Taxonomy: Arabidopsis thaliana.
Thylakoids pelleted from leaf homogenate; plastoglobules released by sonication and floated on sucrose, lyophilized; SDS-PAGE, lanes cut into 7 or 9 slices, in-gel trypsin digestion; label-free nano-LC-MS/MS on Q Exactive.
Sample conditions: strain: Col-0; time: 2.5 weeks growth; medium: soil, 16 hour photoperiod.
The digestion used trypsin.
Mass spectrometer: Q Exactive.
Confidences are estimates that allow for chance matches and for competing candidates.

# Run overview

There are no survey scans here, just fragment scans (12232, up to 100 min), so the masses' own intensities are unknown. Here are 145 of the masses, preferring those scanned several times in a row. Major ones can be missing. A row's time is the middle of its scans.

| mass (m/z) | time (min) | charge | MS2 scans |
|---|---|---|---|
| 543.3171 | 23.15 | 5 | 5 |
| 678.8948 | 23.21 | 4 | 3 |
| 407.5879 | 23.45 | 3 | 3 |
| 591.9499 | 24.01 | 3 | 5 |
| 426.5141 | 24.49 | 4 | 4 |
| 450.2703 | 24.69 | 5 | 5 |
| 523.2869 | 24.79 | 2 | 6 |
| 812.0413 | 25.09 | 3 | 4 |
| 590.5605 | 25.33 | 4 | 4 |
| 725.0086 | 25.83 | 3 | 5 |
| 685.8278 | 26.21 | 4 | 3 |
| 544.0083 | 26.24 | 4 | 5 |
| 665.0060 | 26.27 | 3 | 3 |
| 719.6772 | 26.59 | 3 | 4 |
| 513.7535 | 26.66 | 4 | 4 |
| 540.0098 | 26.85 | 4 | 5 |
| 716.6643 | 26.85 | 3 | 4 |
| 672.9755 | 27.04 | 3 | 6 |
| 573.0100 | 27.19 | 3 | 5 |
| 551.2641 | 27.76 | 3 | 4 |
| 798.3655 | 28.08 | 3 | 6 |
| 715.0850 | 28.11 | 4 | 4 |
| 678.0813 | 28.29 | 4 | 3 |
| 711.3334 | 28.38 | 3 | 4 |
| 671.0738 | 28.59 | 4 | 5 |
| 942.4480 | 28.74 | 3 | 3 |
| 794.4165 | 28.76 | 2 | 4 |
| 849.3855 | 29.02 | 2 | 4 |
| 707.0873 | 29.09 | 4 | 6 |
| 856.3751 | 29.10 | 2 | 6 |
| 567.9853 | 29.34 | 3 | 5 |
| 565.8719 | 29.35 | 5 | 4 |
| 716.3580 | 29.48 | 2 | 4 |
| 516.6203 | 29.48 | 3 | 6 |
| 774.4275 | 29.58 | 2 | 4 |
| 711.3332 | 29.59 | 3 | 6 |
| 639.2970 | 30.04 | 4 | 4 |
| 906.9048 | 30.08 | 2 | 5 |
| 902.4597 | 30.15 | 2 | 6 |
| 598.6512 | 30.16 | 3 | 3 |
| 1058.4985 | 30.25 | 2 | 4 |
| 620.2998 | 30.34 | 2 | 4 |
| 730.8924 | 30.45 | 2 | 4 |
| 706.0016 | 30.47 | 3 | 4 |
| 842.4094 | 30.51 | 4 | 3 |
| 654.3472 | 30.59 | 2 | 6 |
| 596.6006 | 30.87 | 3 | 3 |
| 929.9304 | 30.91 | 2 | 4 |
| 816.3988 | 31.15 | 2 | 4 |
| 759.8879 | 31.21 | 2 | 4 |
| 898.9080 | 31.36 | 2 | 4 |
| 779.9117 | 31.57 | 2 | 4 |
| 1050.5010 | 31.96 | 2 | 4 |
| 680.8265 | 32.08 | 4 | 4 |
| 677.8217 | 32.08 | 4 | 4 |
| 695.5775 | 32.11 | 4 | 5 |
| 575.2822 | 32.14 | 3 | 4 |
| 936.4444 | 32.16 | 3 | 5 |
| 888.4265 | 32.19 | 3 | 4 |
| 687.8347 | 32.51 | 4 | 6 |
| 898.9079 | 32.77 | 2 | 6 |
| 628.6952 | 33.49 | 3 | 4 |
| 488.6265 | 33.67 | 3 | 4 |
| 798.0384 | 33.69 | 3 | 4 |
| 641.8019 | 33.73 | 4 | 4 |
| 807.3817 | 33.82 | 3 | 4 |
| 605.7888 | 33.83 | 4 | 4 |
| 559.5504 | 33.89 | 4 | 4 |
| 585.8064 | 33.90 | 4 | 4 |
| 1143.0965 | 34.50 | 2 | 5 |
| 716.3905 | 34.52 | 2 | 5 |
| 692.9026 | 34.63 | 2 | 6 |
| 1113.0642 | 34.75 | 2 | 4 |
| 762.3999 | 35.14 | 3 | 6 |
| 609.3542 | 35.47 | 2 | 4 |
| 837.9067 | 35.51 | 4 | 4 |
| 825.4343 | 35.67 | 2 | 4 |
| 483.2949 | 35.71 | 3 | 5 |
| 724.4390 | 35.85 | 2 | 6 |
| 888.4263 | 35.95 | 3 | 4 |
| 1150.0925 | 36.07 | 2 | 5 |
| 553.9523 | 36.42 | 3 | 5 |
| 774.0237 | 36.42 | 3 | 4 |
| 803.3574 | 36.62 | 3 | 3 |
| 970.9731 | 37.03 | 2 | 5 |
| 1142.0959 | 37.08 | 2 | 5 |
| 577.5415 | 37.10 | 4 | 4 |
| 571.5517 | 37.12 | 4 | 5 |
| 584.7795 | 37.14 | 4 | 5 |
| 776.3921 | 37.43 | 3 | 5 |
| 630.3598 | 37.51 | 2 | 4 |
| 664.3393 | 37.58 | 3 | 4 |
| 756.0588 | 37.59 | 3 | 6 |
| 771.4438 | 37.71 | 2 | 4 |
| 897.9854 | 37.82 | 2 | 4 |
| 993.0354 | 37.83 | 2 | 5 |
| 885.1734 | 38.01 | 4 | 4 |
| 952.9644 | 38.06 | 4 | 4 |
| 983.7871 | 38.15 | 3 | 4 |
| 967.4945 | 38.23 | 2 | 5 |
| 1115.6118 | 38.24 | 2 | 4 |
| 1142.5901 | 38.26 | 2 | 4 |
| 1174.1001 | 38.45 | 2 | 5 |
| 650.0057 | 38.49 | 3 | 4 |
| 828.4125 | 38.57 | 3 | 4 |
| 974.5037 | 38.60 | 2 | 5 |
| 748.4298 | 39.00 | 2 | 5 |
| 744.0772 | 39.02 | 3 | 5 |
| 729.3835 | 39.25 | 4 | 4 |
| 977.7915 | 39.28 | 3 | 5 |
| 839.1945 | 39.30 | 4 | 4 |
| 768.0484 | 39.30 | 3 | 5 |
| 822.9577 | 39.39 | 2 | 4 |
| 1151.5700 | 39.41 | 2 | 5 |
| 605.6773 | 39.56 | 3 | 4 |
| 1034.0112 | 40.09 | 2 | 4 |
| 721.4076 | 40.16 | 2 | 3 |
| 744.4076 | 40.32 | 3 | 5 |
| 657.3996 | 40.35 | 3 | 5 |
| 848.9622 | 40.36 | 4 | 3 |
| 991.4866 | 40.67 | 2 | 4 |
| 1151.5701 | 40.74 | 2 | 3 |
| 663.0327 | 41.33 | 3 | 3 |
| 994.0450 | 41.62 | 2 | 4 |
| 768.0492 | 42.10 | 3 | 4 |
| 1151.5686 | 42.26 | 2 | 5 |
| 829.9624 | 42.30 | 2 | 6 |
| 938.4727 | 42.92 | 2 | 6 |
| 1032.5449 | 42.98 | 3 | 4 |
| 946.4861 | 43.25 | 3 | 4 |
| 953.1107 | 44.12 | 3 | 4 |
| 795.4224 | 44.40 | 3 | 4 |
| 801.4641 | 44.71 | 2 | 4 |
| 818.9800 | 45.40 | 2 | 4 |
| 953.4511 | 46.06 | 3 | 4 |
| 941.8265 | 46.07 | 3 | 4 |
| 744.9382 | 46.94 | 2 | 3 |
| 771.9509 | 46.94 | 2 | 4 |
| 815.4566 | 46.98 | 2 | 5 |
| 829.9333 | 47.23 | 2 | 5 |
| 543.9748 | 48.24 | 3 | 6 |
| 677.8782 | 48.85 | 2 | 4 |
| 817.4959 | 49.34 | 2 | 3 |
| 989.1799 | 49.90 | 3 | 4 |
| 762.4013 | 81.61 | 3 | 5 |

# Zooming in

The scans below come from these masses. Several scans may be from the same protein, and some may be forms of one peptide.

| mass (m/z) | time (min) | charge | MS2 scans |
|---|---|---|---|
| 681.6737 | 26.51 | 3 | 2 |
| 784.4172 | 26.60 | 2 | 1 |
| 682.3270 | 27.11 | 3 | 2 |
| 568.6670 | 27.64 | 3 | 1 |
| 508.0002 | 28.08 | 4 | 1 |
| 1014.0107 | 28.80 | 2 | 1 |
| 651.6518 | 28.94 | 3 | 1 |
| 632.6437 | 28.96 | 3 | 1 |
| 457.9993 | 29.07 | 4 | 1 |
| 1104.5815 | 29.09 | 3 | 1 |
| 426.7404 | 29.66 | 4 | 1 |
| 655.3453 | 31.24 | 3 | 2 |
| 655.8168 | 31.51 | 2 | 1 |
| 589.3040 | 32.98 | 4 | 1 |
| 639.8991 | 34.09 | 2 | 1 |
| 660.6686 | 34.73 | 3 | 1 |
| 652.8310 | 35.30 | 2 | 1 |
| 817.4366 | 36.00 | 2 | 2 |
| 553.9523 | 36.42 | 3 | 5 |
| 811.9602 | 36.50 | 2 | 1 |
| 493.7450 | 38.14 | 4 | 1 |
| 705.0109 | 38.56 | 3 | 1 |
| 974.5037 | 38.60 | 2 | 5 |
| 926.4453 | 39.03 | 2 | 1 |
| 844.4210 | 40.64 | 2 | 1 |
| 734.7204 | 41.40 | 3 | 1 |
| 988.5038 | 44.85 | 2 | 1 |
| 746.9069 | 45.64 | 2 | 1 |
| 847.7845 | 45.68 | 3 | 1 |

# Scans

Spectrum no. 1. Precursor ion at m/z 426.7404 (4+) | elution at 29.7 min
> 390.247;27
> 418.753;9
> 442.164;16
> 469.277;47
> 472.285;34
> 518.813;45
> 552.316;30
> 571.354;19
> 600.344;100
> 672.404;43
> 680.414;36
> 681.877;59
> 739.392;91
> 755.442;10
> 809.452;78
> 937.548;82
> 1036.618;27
Interpretation: LIDYYVKEKYTLR, secure
Annotated peaks: 442.164 [int. DYY] | 469.277 [y7++] | 518.813 [y8++] | 552.316 [y4+] | 600.344 [y9++] | 680.414 [y5+] | 681.877 [y10++] | 739.392 [y11++] | 809.452 [y6+] | 937.548 [y7+] | 1036.618 [y8+]

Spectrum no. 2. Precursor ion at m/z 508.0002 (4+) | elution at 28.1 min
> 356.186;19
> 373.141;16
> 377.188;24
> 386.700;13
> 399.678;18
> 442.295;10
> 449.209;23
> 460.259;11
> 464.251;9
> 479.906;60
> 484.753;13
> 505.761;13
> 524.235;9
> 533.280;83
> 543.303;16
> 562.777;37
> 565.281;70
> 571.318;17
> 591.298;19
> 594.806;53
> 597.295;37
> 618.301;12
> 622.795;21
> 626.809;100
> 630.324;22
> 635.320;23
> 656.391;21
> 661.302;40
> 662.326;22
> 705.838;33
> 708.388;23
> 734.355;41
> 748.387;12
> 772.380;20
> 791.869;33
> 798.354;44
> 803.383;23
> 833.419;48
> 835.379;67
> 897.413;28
Interpretation: VFLSGDSAGANIVHHMAM(ox)R, favoured / VFLSGDSAGANIVHHM(ox)AMR, outside chance
Annotated peaks under the best match: 399.678 [y6++] | 449.209 [y7++] | 505.761 [y8++] | 524.235 [y4+] | 562.777 [y9++] | 594.806 [y11-CH4SO++] | 597.295 [y5-CH4SO+] | 618.301 [y11-NH3++] | 626.809 [y11++] | 630.324 [y12-CH4SO++] | 661.302 [y5+] | 662.326 [y12++] | 705.838 [y13++] | 734.355 [y6-CH4SO+] | 791.869 [y15++] | 798.354 [y6+] | 803.383 [y16-CH4SO++] | 833.419 [y7-CH4SO+] | 835.379 [y16++] | 897.413 [y7+]

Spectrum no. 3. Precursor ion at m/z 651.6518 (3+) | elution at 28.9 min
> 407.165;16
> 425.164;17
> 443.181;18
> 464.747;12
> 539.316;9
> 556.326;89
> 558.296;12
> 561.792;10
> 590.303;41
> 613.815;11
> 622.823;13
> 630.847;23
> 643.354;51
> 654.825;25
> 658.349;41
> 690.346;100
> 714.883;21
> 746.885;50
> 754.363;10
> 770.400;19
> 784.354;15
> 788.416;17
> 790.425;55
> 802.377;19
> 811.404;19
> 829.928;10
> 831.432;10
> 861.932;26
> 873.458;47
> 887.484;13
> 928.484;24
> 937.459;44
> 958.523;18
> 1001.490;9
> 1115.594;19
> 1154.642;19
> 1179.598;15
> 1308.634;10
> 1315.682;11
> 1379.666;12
Interpretation: ETTEIAEGK(cam)M(ox)FSPGNLR, probable
Annotated peaks: 443.181 [b4-H2O+] | 556.326 [y5+] | 561.792 [y9++] | 590.303 [y10++] | 622.823 [y11-CH4SO++] | 643.354 [y6+] | 654.825 [y11++] | 690.346 [y12++] | 714.883 [y13-CH4SO++] | 746.885 [y13++] | 790.425 [y7+] | 811.404 [y14++] | 829.928 [y15-CH4SO++] | 861.932 [y15++] | 873.458 [y8-CH4SO+] | 937.459 [y8+] | 1115.594 [y10-CH4SO+] | 1179.598 [y10+] | 1308.634 [y11+] | 1315.682 [y12-CH4SO+] | 1379.666 [y12+]

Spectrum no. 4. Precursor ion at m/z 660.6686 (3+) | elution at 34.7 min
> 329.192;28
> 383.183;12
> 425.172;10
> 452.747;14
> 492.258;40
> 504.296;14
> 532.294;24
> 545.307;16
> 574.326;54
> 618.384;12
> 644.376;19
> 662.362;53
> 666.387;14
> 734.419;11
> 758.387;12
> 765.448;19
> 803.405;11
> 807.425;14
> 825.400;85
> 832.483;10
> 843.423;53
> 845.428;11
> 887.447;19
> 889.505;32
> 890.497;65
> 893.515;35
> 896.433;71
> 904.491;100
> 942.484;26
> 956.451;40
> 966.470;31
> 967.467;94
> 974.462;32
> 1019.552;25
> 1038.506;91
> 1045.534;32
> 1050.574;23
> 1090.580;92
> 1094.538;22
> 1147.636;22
Interpretation: LTGITGGDQVAAAM(diox)GIYGPR, uncertain
Annotated peaks: 329.192 [y3+] | 492.258 [y4+] | 662.362 [y6+] | 825.400 [y7+] | 843.423 [b9+] | 896.433 [y8+] | 942.484 [b10+] | 967.467 [y9+] | 1038.506 [y10+]

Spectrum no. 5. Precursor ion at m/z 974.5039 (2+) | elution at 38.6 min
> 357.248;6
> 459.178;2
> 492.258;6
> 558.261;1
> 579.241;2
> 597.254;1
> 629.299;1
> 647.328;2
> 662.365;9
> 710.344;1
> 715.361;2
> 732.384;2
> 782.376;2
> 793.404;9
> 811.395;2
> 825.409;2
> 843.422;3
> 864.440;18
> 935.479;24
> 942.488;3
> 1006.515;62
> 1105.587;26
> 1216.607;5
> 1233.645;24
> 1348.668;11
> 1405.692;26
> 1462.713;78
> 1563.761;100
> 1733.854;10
Interpretation: LTGITGGDQVAAAMGIYGPR, secure
Annotated peaks: 492.258 [y4+] | 662.365 [y6+] | 715.361 [b8+] | 793.404 [y7+] | 825.409 [b9-H2O+] | 843.422 [b9+] | 864.440 [y8+] | 935.479 [y9+] | 942.488 [b10+] | 1006.515 [y10+] | 1105.587 [y11+] | 1216.607 [y12-NH3+] | 1233.645 [y12+] | 1348.668 [y13+] | 1405.692 [y14+] | 1462.713 [y15+] | 1563.761 [y16+] | 1733.854 [y18+]

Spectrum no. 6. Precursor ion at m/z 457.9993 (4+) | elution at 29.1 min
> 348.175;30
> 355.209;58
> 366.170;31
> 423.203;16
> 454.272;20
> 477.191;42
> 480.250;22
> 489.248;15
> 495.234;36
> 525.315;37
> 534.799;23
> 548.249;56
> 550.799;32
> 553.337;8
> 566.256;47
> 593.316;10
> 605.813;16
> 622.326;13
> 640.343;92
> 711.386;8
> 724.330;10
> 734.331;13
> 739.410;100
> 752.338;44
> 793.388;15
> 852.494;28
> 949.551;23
Interpretation: EHVEAWKPIVDAVHAK, secure
Annotated peaks: 355.209 [y3+] | 489.248 [b8++] | 525.315 [y5+] | 548.249 [b5-H2O+] | 566.256 [b5+] | 622.326 [y6-H2O+] | 640.343 [y6+] | 734.331 [b6-H2O+] | 739.410 [y7+] | 752.338 [b6+] | 852.494 [y8+] | 949.551 [y9+]

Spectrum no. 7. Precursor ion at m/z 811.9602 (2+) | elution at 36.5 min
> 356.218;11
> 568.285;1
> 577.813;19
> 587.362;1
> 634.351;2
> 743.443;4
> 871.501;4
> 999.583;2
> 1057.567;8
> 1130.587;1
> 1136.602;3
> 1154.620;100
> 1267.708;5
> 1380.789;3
Interpretation: LEIIPGEQGVIEVAR, secure
Annotated peaks: 356.218 [b3+] | 577.813 [y11++] | 634.351 [y12++] | 743.443 [y7+] | 871.501 [y8+] | 1057.567 [y10+] | 1136.602 [y11-H2O+] | 1154.620 [y11+] | 1267.708 [y12+] | 1380.789 [y13+]

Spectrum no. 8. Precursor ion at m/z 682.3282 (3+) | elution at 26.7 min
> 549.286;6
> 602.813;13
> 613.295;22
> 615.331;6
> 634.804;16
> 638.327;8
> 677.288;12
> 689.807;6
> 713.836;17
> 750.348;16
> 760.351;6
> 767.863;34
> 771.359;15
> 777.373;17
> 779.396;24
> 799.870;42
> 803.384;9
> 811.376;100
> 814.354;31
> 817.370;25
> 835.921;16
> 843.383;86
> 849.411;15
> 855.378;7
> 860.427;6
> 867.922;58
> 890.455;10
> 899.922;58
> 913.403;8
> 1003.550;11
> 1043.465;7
Interpretation: VFLSGDSAGANIVHHM(ox)AM(ox)R, secure
Annotated peaks: 634.804 [y11++] | 677.288 [y5+] | 713.836 [y13++] | 750.348 [y6-CH4SO+] | 767.863 [y15-CH4SO++] | 771.359 [y14++] | 777.373 [b8+] | 799.870 [y15++] | 811.376 [y16-CH4SO++] | 814.354 [y6+] | 843.383 [y16++] | 867.922 [y17-CH4SO++] | 899.922 [y17++] | 913.403 [y7+]

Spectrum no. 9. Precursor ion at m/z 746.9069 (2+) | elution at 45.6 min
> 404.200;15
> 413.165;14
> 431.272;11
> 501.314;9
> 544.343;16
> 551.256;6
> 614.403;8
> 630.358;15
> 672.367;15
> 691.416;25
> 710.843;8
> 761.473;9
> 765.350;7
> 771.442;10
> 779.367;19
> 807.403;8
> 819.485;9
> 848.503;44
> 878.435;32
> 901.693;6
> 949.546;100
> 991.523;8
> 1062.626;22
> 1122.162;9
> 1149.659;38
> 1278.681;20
Interpretation: DVESLTSFLNLVR, secure
Annotated peaks: 413.165 [b4-H2O+] | 501.314 [y4+] | 614.403 [y5+] | 761.473 [y6+] | 848.503 [y7+] | 949.546 [y8+] | 1062.626 [y9+] | 1149.659 [y10+] | 1278.681 [y11+]

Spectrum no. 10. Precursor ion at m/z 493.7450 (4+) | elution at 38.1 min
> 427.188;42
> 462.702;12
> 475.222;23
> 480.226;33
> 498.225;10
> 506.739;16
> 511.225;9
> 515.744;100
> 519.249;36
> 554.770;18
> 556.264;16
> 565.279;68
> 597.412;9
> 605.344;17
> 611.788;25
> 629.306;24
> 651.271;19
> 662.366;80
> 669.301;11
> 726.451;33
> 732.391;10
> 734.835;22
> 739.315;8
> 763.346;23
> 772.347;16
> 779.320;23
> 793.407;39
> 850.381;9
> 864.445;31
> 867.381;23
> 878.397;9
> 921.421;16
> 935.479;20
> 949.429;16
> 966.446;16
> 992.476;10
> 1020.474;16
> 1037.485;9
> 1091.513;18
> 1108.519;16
Interpretation: LTGITGGDQVAAAMGIYGPR + an aluminium ion in place of three protons (+23.958 Da) (site open), uncertain
Annotated peaks: 475.222 [y4-NH3+] | 605.344 [y5+] | 662.366 [y6+] | 734.835 [y15-H2O++] | 739.315 [b8+] | 793.407 [y7+] | 864.445 [y8+] | 867.381 [b9+] | 921.421 [y19-NH3++] | 935.479 [y9+] | 949.429 [b10-NH3+] | 966.446 [b10+] | 1020.474 [b11-NH3+] | 1037.485 [b11+] | 1091.513 [b12-NH3+] | 1108.519 [b12+]

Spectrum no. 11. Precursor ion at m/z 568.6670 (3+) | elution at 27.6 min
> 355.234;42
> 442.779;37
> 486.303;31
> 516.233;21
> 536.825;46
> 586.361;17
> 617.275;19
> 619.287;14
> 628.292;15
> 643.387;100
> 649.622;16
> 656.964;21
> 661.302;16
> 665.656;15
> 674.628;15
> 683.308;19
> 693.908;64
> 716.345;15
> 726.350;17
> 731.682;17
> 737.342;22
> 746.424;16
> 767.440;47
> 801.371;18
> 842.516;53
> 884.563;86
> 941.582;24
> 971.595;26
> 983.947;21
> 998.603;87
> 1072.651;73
Interpretation: GIFTNVTSPTAKAKLR, probable
Annotated peaks: 442.779 [y8++] | 486.303 [y9++] | 536.825 [y10++] | 586.361 [y11++] | 643.387 [y12++] | 693.908 [y13++] | 767.440 [y14++] | 884.563 [y8+] | 971.595 [y9+] | 1072.651 [y10+]

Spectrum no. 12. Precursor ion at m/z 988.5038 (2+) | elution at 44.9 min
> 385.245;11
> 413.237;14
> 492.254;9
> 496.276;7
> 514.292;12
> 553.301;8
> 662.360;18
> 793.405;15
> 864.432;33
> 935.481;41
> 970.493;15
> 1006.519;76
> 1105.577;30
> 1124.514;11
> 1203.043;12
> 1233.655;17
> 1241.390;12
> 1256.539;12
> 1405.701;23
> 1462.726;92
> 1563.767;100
Against scan 5, the neutral mass is about 28.00 Da heavier. The peaks in common include scan 5's y8+, y9+, y10+, y11+, y12+, y14+, y15+ and y16+. Moved by the same mass: that scan's b10+ to 970.493.
Interpretation: (fo)-LTGITGGDQVAAAMGIYGPR, uncertain / LT(fo)GITGGDQVAAAMGIYGPR, outside chance
Annotated peaks under the best match: 385.245 [a4+] | 413.237 [b4+] | 492.254 [y4+] | 496.276 [b5-H2O+] | 514.292 [b5+] | 553.301 [y11++] | 662.360 [y6+] | 793.405 [y7+] | 864.432 [y8+] | 935.481 [y9+] | 970.493 [b10+] | 1006.519 [y10+] | 1105.577 [y11+] | 1233.655 [y12+] | 1405.701 [y14+] | 1462.726 [y15+] | 1563.767 [y16+]

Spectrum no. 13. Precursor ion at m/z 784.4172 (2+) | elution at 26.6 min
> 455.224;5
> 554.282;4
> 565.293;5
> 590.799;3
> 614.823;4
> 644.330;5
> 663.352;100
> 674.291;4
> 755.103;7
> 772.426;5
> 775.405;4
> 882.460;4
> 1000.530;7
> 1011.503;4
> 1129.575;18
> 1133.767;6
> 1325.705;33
Interpretation: EIPVEEVKAEEPAK, probable
Annotated peaks: 554.282 [b10-NH3++] | 565.293 [y10++] | 614.823 [y11++] | 644.330 [y6+] | 663.352 [y12++] | 772.426 [y7+] | 775.405 [prec-H2O++] | 1000.530 [y9+] | 1129.575 [y10+] | 1325.705 [y12+]

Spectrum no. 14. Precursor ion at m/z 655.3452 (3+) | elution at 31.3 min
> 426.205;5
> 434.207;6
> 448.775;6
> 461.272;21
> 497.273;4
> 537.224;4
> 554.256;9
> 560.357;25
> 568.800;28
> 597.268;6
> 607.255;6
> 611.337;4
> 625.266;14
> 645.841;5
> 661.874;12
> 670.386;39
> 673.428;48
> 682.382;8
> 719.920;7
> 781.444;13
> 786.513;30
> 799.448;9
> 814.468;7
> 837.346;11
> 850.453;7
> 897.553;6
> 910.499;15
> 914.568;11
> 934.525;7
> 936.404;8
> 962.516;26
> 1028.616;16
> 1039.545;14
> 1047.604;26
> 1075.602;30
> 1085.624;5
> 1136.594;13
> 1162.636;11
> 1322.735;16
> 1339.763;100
Interpretation: YTGGM(ox)VPDVNQIIVK(cam)EK, uncertain / YTGGM(ox)VPDVNQIIVKE(cam)K, outside chance / YTGGM(ox)VPDVNQIIVKEK(cam), outside chance
Annotated peaks under the best match: 461.272 [y3+] | 554.256 [int. PDVNQ] | 597.268 [a6+] | 607.255 [b6-H2O+] | 625.266 [b6+] | 661.874 [y11-NH3++] | 670.386 [y11++] | 673.428 [y5+] | 719.920 [y12++] | 786.513 [y6+] | 837.346 [b8+] | 850.453 [y15++] | 897.553 [y7-NH3+] | 914.568 [y7+] | 936.404 [b9+] | 1028.616 [y8+] | 1322.735 [y11-NH3+] | 1339.763 [y11+]

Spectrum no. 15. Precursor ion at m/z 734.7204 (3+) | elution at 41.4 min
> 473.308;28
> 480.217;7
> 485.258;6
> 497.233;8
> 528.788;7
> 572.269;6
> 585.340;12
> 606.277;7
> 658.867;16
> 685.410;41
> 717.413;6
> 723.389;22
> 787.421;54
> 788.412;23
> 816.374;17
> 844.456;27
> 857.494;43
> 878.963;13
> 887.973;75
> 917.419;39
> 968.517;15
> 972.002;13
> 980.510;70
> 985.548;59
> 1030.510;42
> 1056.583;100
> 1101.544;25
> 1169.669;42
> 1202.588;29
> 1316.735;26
Interpretation: EIGQSLEEFLAQATPDKGLR, secure
Annotated peaks: 497.233 [b5-H2O+] | 528.788 [y10++] | 585.340 [y11++] | 658.867 [y12++] | 685.410 [y6+] | 723.389 [y13++] | 844.456 [y15++] | 857.494 [y8+] | 878.963 [y16-H2O++] | 887.973 [y16++] | 968.517 [y9-NH3+] | 972.002 [y18-NH3++] | 980.510 [y18++] | 985.548 [y9+] | 1056.583 [y10+] | 1169.669 [y11+] | 1316.735 [y12+]

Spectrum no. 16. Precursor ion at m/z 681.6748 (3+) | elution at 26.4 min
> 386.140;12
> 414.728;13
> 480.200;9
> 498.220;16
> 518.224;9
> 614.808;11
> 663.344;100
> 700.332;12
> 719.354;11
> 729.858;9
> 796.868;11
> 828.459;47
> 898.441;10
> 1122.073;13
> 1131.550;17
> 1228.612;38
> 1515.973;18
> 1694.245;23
Interpretation: LM(ox)GEATVPPSSEPQNGVVSK, probable
Annotated peaks: 414.728 [y8++] | 498.220 [int. PPSSE] | 518.224 [b5+] | 614.808 [y12++] | 663.344 [y13++] | 700.332 [b7-H2O+] | 828.459 [y8+] | 1131.550 [y11+] | 1228.612 [y12+]

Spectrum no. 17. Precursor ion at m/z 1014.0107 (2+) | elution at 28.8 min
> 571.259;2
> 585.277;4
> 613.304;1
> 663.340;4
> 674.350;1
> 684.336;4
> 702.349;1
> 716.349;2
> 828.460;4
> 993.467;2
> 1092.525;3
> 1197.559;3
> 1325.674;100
Interpretation: LMGEATVPPSSEPQNGVVSK, uncertain
Annotated peaks: 585.277 [b6-H2O+] | 663.340 [y13++] | 674.350 [a7+] | 684.336 [b7-H2O+] | 702.349 [b7+] | 828.460 [y8+] | 1325.674 [y13+]

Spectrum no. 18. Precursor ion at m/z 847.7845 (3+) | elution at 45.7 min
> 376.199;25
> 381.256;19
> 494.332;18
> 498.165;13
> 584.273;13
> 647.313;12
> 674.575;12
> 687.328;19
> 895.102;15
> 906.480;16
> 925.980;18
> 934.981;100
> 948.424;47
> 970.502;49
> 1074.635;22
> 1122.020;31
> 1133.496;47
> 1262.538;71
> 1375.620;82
Interpretation: LLFEVAPLGLLIENAGGFSSDGH(cam)K, outside chance
Annotated peaks: 494.332 [int. PLGLL] | 925.980 [y18-H2O++] | 934.981 [y18++] | 948.424 [y9+] | 970.502 [y19++] | 1133.496 [y11+] | 1262.538 [y12+] | 1375.620 [y13+]

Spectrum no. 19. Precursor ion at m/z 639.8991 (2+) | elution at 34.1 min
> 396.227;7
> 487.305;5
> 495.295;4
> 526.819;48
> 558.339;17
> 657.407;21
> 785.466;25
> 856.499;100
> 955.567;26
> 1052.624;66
Interpretation: LIPVAQVANVVR, secure
Annotated peaks: 396.227 [int. PVAQ] | 487.305 [y4+] | 495.295 [int. PVAQV] | 526.819 [y10++] | 558.339 [y5+] | 657.407 [y6+] | 785.466 [y7+] | 856.499 [y8+] | 955.567 [y9+] | 1052.624 [y10+]

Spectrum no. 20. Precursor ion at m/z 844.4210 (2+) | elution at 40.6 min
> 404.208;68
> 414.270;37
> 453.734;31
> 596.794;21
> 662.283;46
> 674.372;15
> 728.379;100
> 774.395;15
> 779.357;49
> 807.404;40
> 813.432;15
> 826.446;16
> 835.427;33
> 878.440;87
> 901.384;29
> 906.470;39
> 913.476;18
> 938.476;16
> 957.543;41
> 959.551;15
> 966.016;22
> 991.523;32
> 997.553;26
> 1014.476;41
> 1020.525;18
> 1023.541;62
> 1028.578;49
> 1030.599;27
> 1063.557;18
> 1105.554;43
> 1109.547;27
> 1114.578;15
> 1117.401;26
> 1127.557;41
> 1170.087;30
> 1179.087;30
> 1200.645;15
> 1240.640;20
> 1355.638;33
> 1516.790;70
Interpretation: (fo)-GFPGTHEFLLLDEGK, favoured
Annotated peaks: 674.372 [y6+] | 728.379 [y13++] | 835.427 [prec-H2O++] | 901.384 [b8+] | 1014.476 [b9+] | 1063.557 [y9+] | 1109.547 [b10-H2O+] | 1127.557 [b10+] | 1200.645 [y10+] | 1240.640 [b11+]

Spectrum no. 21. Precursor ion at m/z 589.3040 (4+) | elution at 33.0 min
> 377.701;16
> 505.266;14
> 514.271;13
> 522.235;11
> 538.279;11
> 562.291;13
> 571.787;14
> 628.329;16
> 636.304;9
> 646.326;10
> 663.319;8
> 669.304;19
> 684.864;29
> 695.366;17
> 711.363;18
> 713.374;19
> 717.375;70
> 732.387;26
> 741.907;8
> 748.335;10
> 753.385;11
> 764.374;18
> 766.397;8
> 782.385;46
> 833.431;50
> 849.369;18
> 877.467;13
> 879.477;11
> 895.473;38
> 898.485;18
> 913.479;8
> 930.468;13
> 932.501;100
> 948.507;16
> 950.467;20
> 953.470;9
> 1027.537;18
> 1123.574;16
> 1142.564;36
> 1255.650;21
Interpretation: GFPGTHEFLLLDEGKW(ox)QHVK, outside chance / GFPGTHEFLLLDEGKWQH(ox)VK, outside chance
Annotated peaks under the best match: 505.266 [y8-H2O++] | 514.271 [y8++] | 522.235 [int. PGTHE] | 571.787 [y9++] | 628.329 [y10++] | 669.304 [int. PGTHEF] | 684.864 [y11++] | 713.374 [y5+] | 717.375 [y18+++] | 766.397 [y19+++] | 879.477 [y14++] | 898.485 [y7+] | 1027.537 [y8+] | 1142.564 [y9+] | 1255.650 [y10+]

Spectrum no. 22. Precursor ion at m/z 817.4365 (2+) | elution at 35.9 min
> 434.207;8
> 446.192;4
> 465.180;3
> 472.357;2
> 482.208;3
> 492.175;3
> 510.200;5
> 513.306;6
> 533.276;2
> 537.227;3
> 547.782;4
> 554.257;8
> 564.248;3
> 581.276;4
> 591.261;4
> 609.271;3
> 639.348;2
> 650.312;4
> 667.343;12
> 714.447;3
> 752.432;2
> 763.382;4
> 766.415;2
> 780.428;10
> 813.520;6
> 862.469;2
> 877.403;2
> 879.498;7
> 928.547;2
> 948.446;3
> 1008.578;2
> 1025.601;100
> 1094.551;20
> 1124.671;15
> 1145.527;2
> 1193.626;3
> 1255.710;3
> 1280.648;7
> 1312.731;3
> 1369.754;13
Interpretation: YTGGMVPDVNQIIVK, secure
Annotated peaks: 482.208 [a5+] | 510.200 [b5+] | 513.306 [y9++] | 554.257 [int. PDVNQ] | 581.276 [a6+] | 591.261 [b6-H2O+] | 609.271 [b6+] | 667.343 [int. PDVNQI] | 714.447 [y6+] | 813.520 [y7+] | 928.547 [y8+] | 1008.578 [y9-NH3+] | 1025.601 [y9+] | 1124.671 [y10+] | 1255.710 [y11+] | 1312.731 [y12+] | 1369.754 [y13+]

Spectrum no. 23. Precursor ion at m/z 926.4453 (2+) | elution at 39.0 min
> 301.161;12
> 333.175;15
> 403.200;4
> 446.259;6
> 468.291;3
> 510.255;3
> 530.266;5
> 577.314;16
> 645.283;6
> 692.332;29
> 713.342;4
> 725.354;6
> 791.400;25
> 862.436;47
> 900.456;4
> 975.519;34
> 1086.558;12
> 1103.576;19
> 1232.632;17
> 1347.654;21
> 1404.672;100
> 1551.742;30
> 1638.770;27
Interpretation: VNSFGDEQLAVDMLADK, secure
Annotated peaks: 333.175 [y3+] | 446.259 [y4+] | 692.332 [y6+] | 791.400 [y7+] | 862.436 [y8+] | 975.519 [y9+] | 1086.558 [y10-NH3+] | 1103.576 [y10+] | 1232.632 [y11+] | 1347.654 [y12+] | 1404.672 [y13+] | 1551.742 [y14+] | 1638.770 [y15+]

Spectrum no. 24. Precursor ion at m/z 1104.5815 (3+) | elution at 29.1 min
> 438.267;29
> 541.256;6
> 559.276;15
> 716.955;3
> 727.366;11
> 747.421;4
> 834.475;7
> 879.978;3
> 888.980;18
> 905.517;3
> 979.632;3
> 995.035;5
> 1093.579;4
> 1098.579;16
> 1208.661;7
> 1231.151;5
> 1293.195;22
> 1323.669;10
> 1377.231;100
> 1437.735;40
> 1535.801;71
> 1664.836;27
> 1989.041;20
Interpretation: KEEATPAPAVVETPVKEPETTTTAPVAEPPKP, probable
Annotated peaks: 438.267 [y4+] | 541.256 [b5-H2O+] | 559.276 [b5+] | 727.366 [b7+] | 834.475 [y8+] | 879.978 [b17-H2O++] | 888.980 [b17++] | 905.517 [y9+] | 995.035 [y19++] | 1093.579 [b11+] | 1098.579 [prec-H2O+++] | 1208.661 [y12+] | 1293.195 [y25++] | 1323.669 [b13+] | 1377.231 [y27++] | 1437.735 [b28++] | 1535.801 [y15+] | 1664.836 [y16+] | 1989.041 [y19+]

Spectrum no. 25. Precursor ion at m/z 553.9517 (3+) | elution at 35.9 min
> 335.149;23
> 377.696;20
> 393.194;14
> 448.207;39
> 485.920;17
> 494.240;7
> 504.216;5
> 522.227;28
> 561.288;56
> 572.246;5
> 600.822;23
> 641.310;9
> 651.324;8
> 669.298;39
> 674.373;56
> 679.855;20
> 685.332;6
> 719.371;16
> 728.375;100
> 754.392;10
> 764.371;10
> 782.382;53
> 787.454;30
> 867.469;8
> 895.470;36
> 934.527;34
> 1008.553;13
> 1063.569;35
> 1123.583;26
Interpretation: GFPGTHEFLLLDEGK, secure
Annotated peaks: 448.207 [y4+] | 485.920 [y13+++] | 561.288 [y5+] | 600.822 [y10++] | 669.298 [int. PGTHEF] | 674.373 [y6+] | 679.855 [y12++] | 719.371 [y13-H2O++] | 728.375 [y13++] | 787.454 [y7+] | 934.527 [y8+] | 1063.569 [y9+]

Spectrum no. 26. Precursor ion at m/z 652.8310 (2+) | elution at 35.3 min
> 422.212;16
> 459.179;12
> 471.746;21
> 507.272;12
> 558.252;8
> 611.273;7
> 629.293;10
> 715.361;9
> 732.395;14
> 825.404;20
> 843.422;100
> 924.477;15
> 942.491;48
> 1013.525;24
Against scan 5, this peptide measures about 643.35 Da lighter. The peaks in common include that scan's b8+, b9+ and b10+.
Interpretation: LTGITGGDQVAAAM, favoured
Annotated peaks: 715.361 [b8+] | 825.404 [b9-H2O+] | 843.422 [b9+] | 924.477 [b10-H2O+] | 942.491 [b10+] | 1013.525 [b11+]

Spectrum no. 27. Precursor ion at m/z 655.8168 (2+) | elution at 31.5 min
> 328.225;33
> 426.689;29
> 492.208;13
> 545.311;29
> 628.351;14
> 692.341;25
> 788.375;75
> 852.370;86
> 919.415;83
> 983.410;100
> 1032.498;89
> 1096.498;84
Interpretation: TLLMC(cam)M(ox)GEALR, secure
Annotated peaks: 328.225 [b3+] | 426.689 [y7++] | 492.208 [y8++] | 545.311 [y5+] | 692.341 [y6+] | 788.375 [y7-CH4SO+] | 852.370 [y7+] | 919.415 [y8-CH4SO+] | 983.410 [y8+] | 1032.498 [y9-CH4SO+] | 1096.498 [y9+]

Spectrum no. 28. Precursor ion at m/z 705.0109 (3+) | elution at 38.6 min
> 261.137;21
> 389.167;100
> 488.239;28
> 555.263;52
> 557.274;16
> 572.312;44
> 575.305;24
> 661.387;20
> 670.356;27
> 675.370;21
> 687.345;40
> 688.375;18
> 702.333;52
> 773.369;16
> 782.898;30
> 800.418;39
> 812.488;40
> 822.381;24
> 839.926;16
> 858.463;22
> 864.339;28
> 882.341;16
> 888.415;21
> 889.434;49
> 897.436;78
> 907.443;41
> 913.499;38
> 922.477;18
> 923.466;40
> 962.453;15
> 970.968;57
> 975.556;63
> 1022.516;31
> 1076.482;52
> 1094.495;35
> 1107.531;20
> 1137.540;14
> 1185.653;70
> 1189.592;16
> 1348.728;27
Interpretation: ATFDNSEYSK(cam)LIDYYVK, favoured
Annotated peaks: 572.312 [y4+] | 687.345 [y5+] | 782.898 [y12++] | 800.418 [y6+] | 839.926 [y13++] | 888.415 [y14-H2O++] | 897.436 [y14++] | 913.499 [y7+] | 962.453 [y15-NH3++] | 970.968 [y15++] | 1185.653 [y9+] | 1348.728 [y10+]

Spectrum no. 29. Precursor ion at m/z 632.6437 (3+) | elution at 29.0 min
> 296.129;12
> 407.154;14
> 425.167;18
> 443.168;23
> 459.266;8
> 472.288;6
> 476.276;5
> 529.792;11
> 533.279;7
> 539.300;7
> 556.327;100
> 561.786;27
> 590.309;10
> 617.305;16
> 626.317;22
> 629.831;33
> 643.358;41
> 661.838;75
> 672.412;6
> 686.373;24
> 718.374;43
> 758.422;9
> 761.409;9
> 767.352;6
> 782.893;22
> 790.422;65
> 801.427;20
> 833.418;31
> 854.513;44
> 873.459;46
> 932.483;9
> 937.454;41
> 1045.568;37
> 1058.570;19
Relative to scan 3, this peptide measures about 57.02 Da lighter. The peaks in common include that scan's y5+, y6+, y7+ and y8+. Moved by the same mass, divided by the ion's charge: that scan's y9++ to 533.279, y10++ to 561.786, y11++ to 626.317, y12++ to 661.838, y13++ to 718.374.
Interpretation: ETTEIAEGKM(ox)FSPGNLR, secure
Annotated peaks: 443.168 [b4-H2O+] | 459.266 [y4+] | 529.792 [y10-CH4SO++] | 533.279 [y9++] | 539.300 [y5-NH3+] | 556.327 [y5+] | 561.786 [y10++] | 617.305 [y11-H2O++] | 626.317 [y11++] | 629.831 [y12-CH4SO++] | 643.358 [y6+] | 661.838 [y12++] | 686.373 [y13-CH4SO++] | 718.374 [y13++] | 782.893 [y14++] | 790.422 [y7+] | 833.418 [y15++] | 873.459 [y8-CH4SO+] | 937.454 [y8+] | 1058.570 [y10-CH4SO+]

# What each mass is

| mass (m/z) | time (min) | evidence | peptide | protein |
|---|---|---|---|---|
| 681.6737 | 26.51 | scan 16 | LM(ox)GEATVPPSSEPQNGVVSK | CXE12 |
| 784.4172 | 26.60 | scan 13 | EIPVEEVKAEEPAK | PCAP1 |
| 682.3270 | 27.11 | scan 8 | VFLSGDSAGANIVHHM(ox)AM(ox)R | CXE12 |
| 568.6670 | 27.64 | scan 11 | GIFTNVTSPTAKAKLR | At3g55800 |
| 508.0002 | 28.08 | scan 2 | VFLSGDSAGANIVHHMAM(ox)R (site uncertain) | CXE12 |
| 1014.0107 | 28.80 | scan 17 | LMGEATVPPSSEPQNGVVSK (uncertain) | CXE12, if the peptide is right |
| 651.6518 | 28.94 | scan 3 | ETTEIAEGK(cam)M(ox)FSPGNLR | At3g55800 |
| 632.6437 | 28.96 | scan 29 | ETTEIAEGKM(ox)FSPGNLR | At3g55800 |
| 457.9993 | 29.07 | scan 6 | EHVEAWKPIVDAVHAK | OPR1 (or a close relative) |
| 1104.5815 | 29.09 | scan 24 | KEEATPAPAVVETPVKEPETTTTAPVAEPPKP | PCAP1 |
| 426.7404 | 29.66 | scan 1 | LIDYYVKEKYTLR | At3g55800 |
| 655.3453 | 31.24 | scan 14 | YTGGM(ox)VPDVNQIIVK(cam)EK (uncertain) | At3g55800, if the peptide is right |
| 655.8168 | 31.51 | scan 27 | TLLMC(cam)M(ox)GEALR | At3g55800 |
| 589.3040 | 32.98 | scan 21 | GFPGTHEFLLLDEGKW(ox)QHVK (only a guess) | At3g55800, if the peptide is right |
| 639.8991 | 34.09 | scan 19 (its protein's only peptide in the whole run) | LIPVAQVANVVR | NUDT24 (rests on one peptide) |
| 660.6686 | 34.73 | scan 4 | LTGITGGDQVAAAM(diox)GIYGPR (only a guess) | At3g55800, if the peptide is right |
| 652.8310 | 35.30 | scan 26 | LTGITGGDQVAAAM (uncertain) | At3g55800, if the peptide is right |
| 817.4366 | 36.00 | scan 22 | YTGGMVPDVNQIIVK | At3g55800 |
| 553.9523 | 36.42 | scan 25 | GFPGTHEFLLLDEGK | At3g55800 |
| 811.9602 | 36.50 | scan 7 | LEIIPGEQGVIEVAR | DXR |
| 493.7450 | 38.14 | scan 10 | LTGITGGDQVAAAMGIYGPR with an aluminium ion in place of three protons (+23.958 Da); the site is not settled (only a guess) | At3g55800, if the peptide is right |
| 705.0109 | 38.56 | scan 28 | ATFDNSEYSK(cam)LIDYYVK (uncertain) | At3g55800, if the peptide is right |
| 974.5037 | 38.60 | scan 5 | LTGITGGDQVAAAMGIYGPR | At3g55800 |
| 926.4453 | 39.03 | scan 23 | VNSFGDEQLAVDMLADK | At3g55800 |
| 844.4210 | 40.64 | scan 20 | (fo)-GFPGTHEFLLLDEGK (uncertain) | At3g55800, if the peptide is right |
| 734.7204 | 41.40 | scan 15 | EIGQSLEEFLAQATPDKGLR | At3g55800 |
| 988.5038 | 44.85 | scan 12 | (fo)-LTGITGGDQVAAAMGIYGPR (site uncertain) | At3g55800 |
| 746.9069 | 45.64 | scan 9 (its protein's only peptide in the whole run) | DVESLTSFLNLVR | APR1 (rests on one peptide) |
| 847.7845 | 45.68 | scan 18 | LLFEVAPLGLLIENAGGFSSDGH(cam)K (only a guess) | At3g55800, if the peptide is right |

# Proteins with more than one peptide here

- Scans 1, 3, 5, 11, 12, 15, 22, 23, 25, 27 and 29: 9 peptides of Sedoheptulose-1,7-bisphosphatase, chloroplastic (At3g55800, P46283). These scans cover residues 75-105, 122-138, 203-222, 231-245, 251-267, 278-305 and 308-323 of its 393 residues. Scans 4, 10, 14, 18, 20, 21, 26 and 28 may belong here too.
- Scans 2, 8 and 16: 2 peptides of Probable carboxylesterase 12 (CXE12, Q9SMN0). These scans cover residues 24-43 and 156-174 of its 324 residues. Scan 17 may belong here too.
- Scans 13 and 24: 2 peptides of Plasma membrane-associated cation-binding protein 1 (PCAP1, Q96262). These scans cover residues 138-151 and 194-225 of its 225 residues.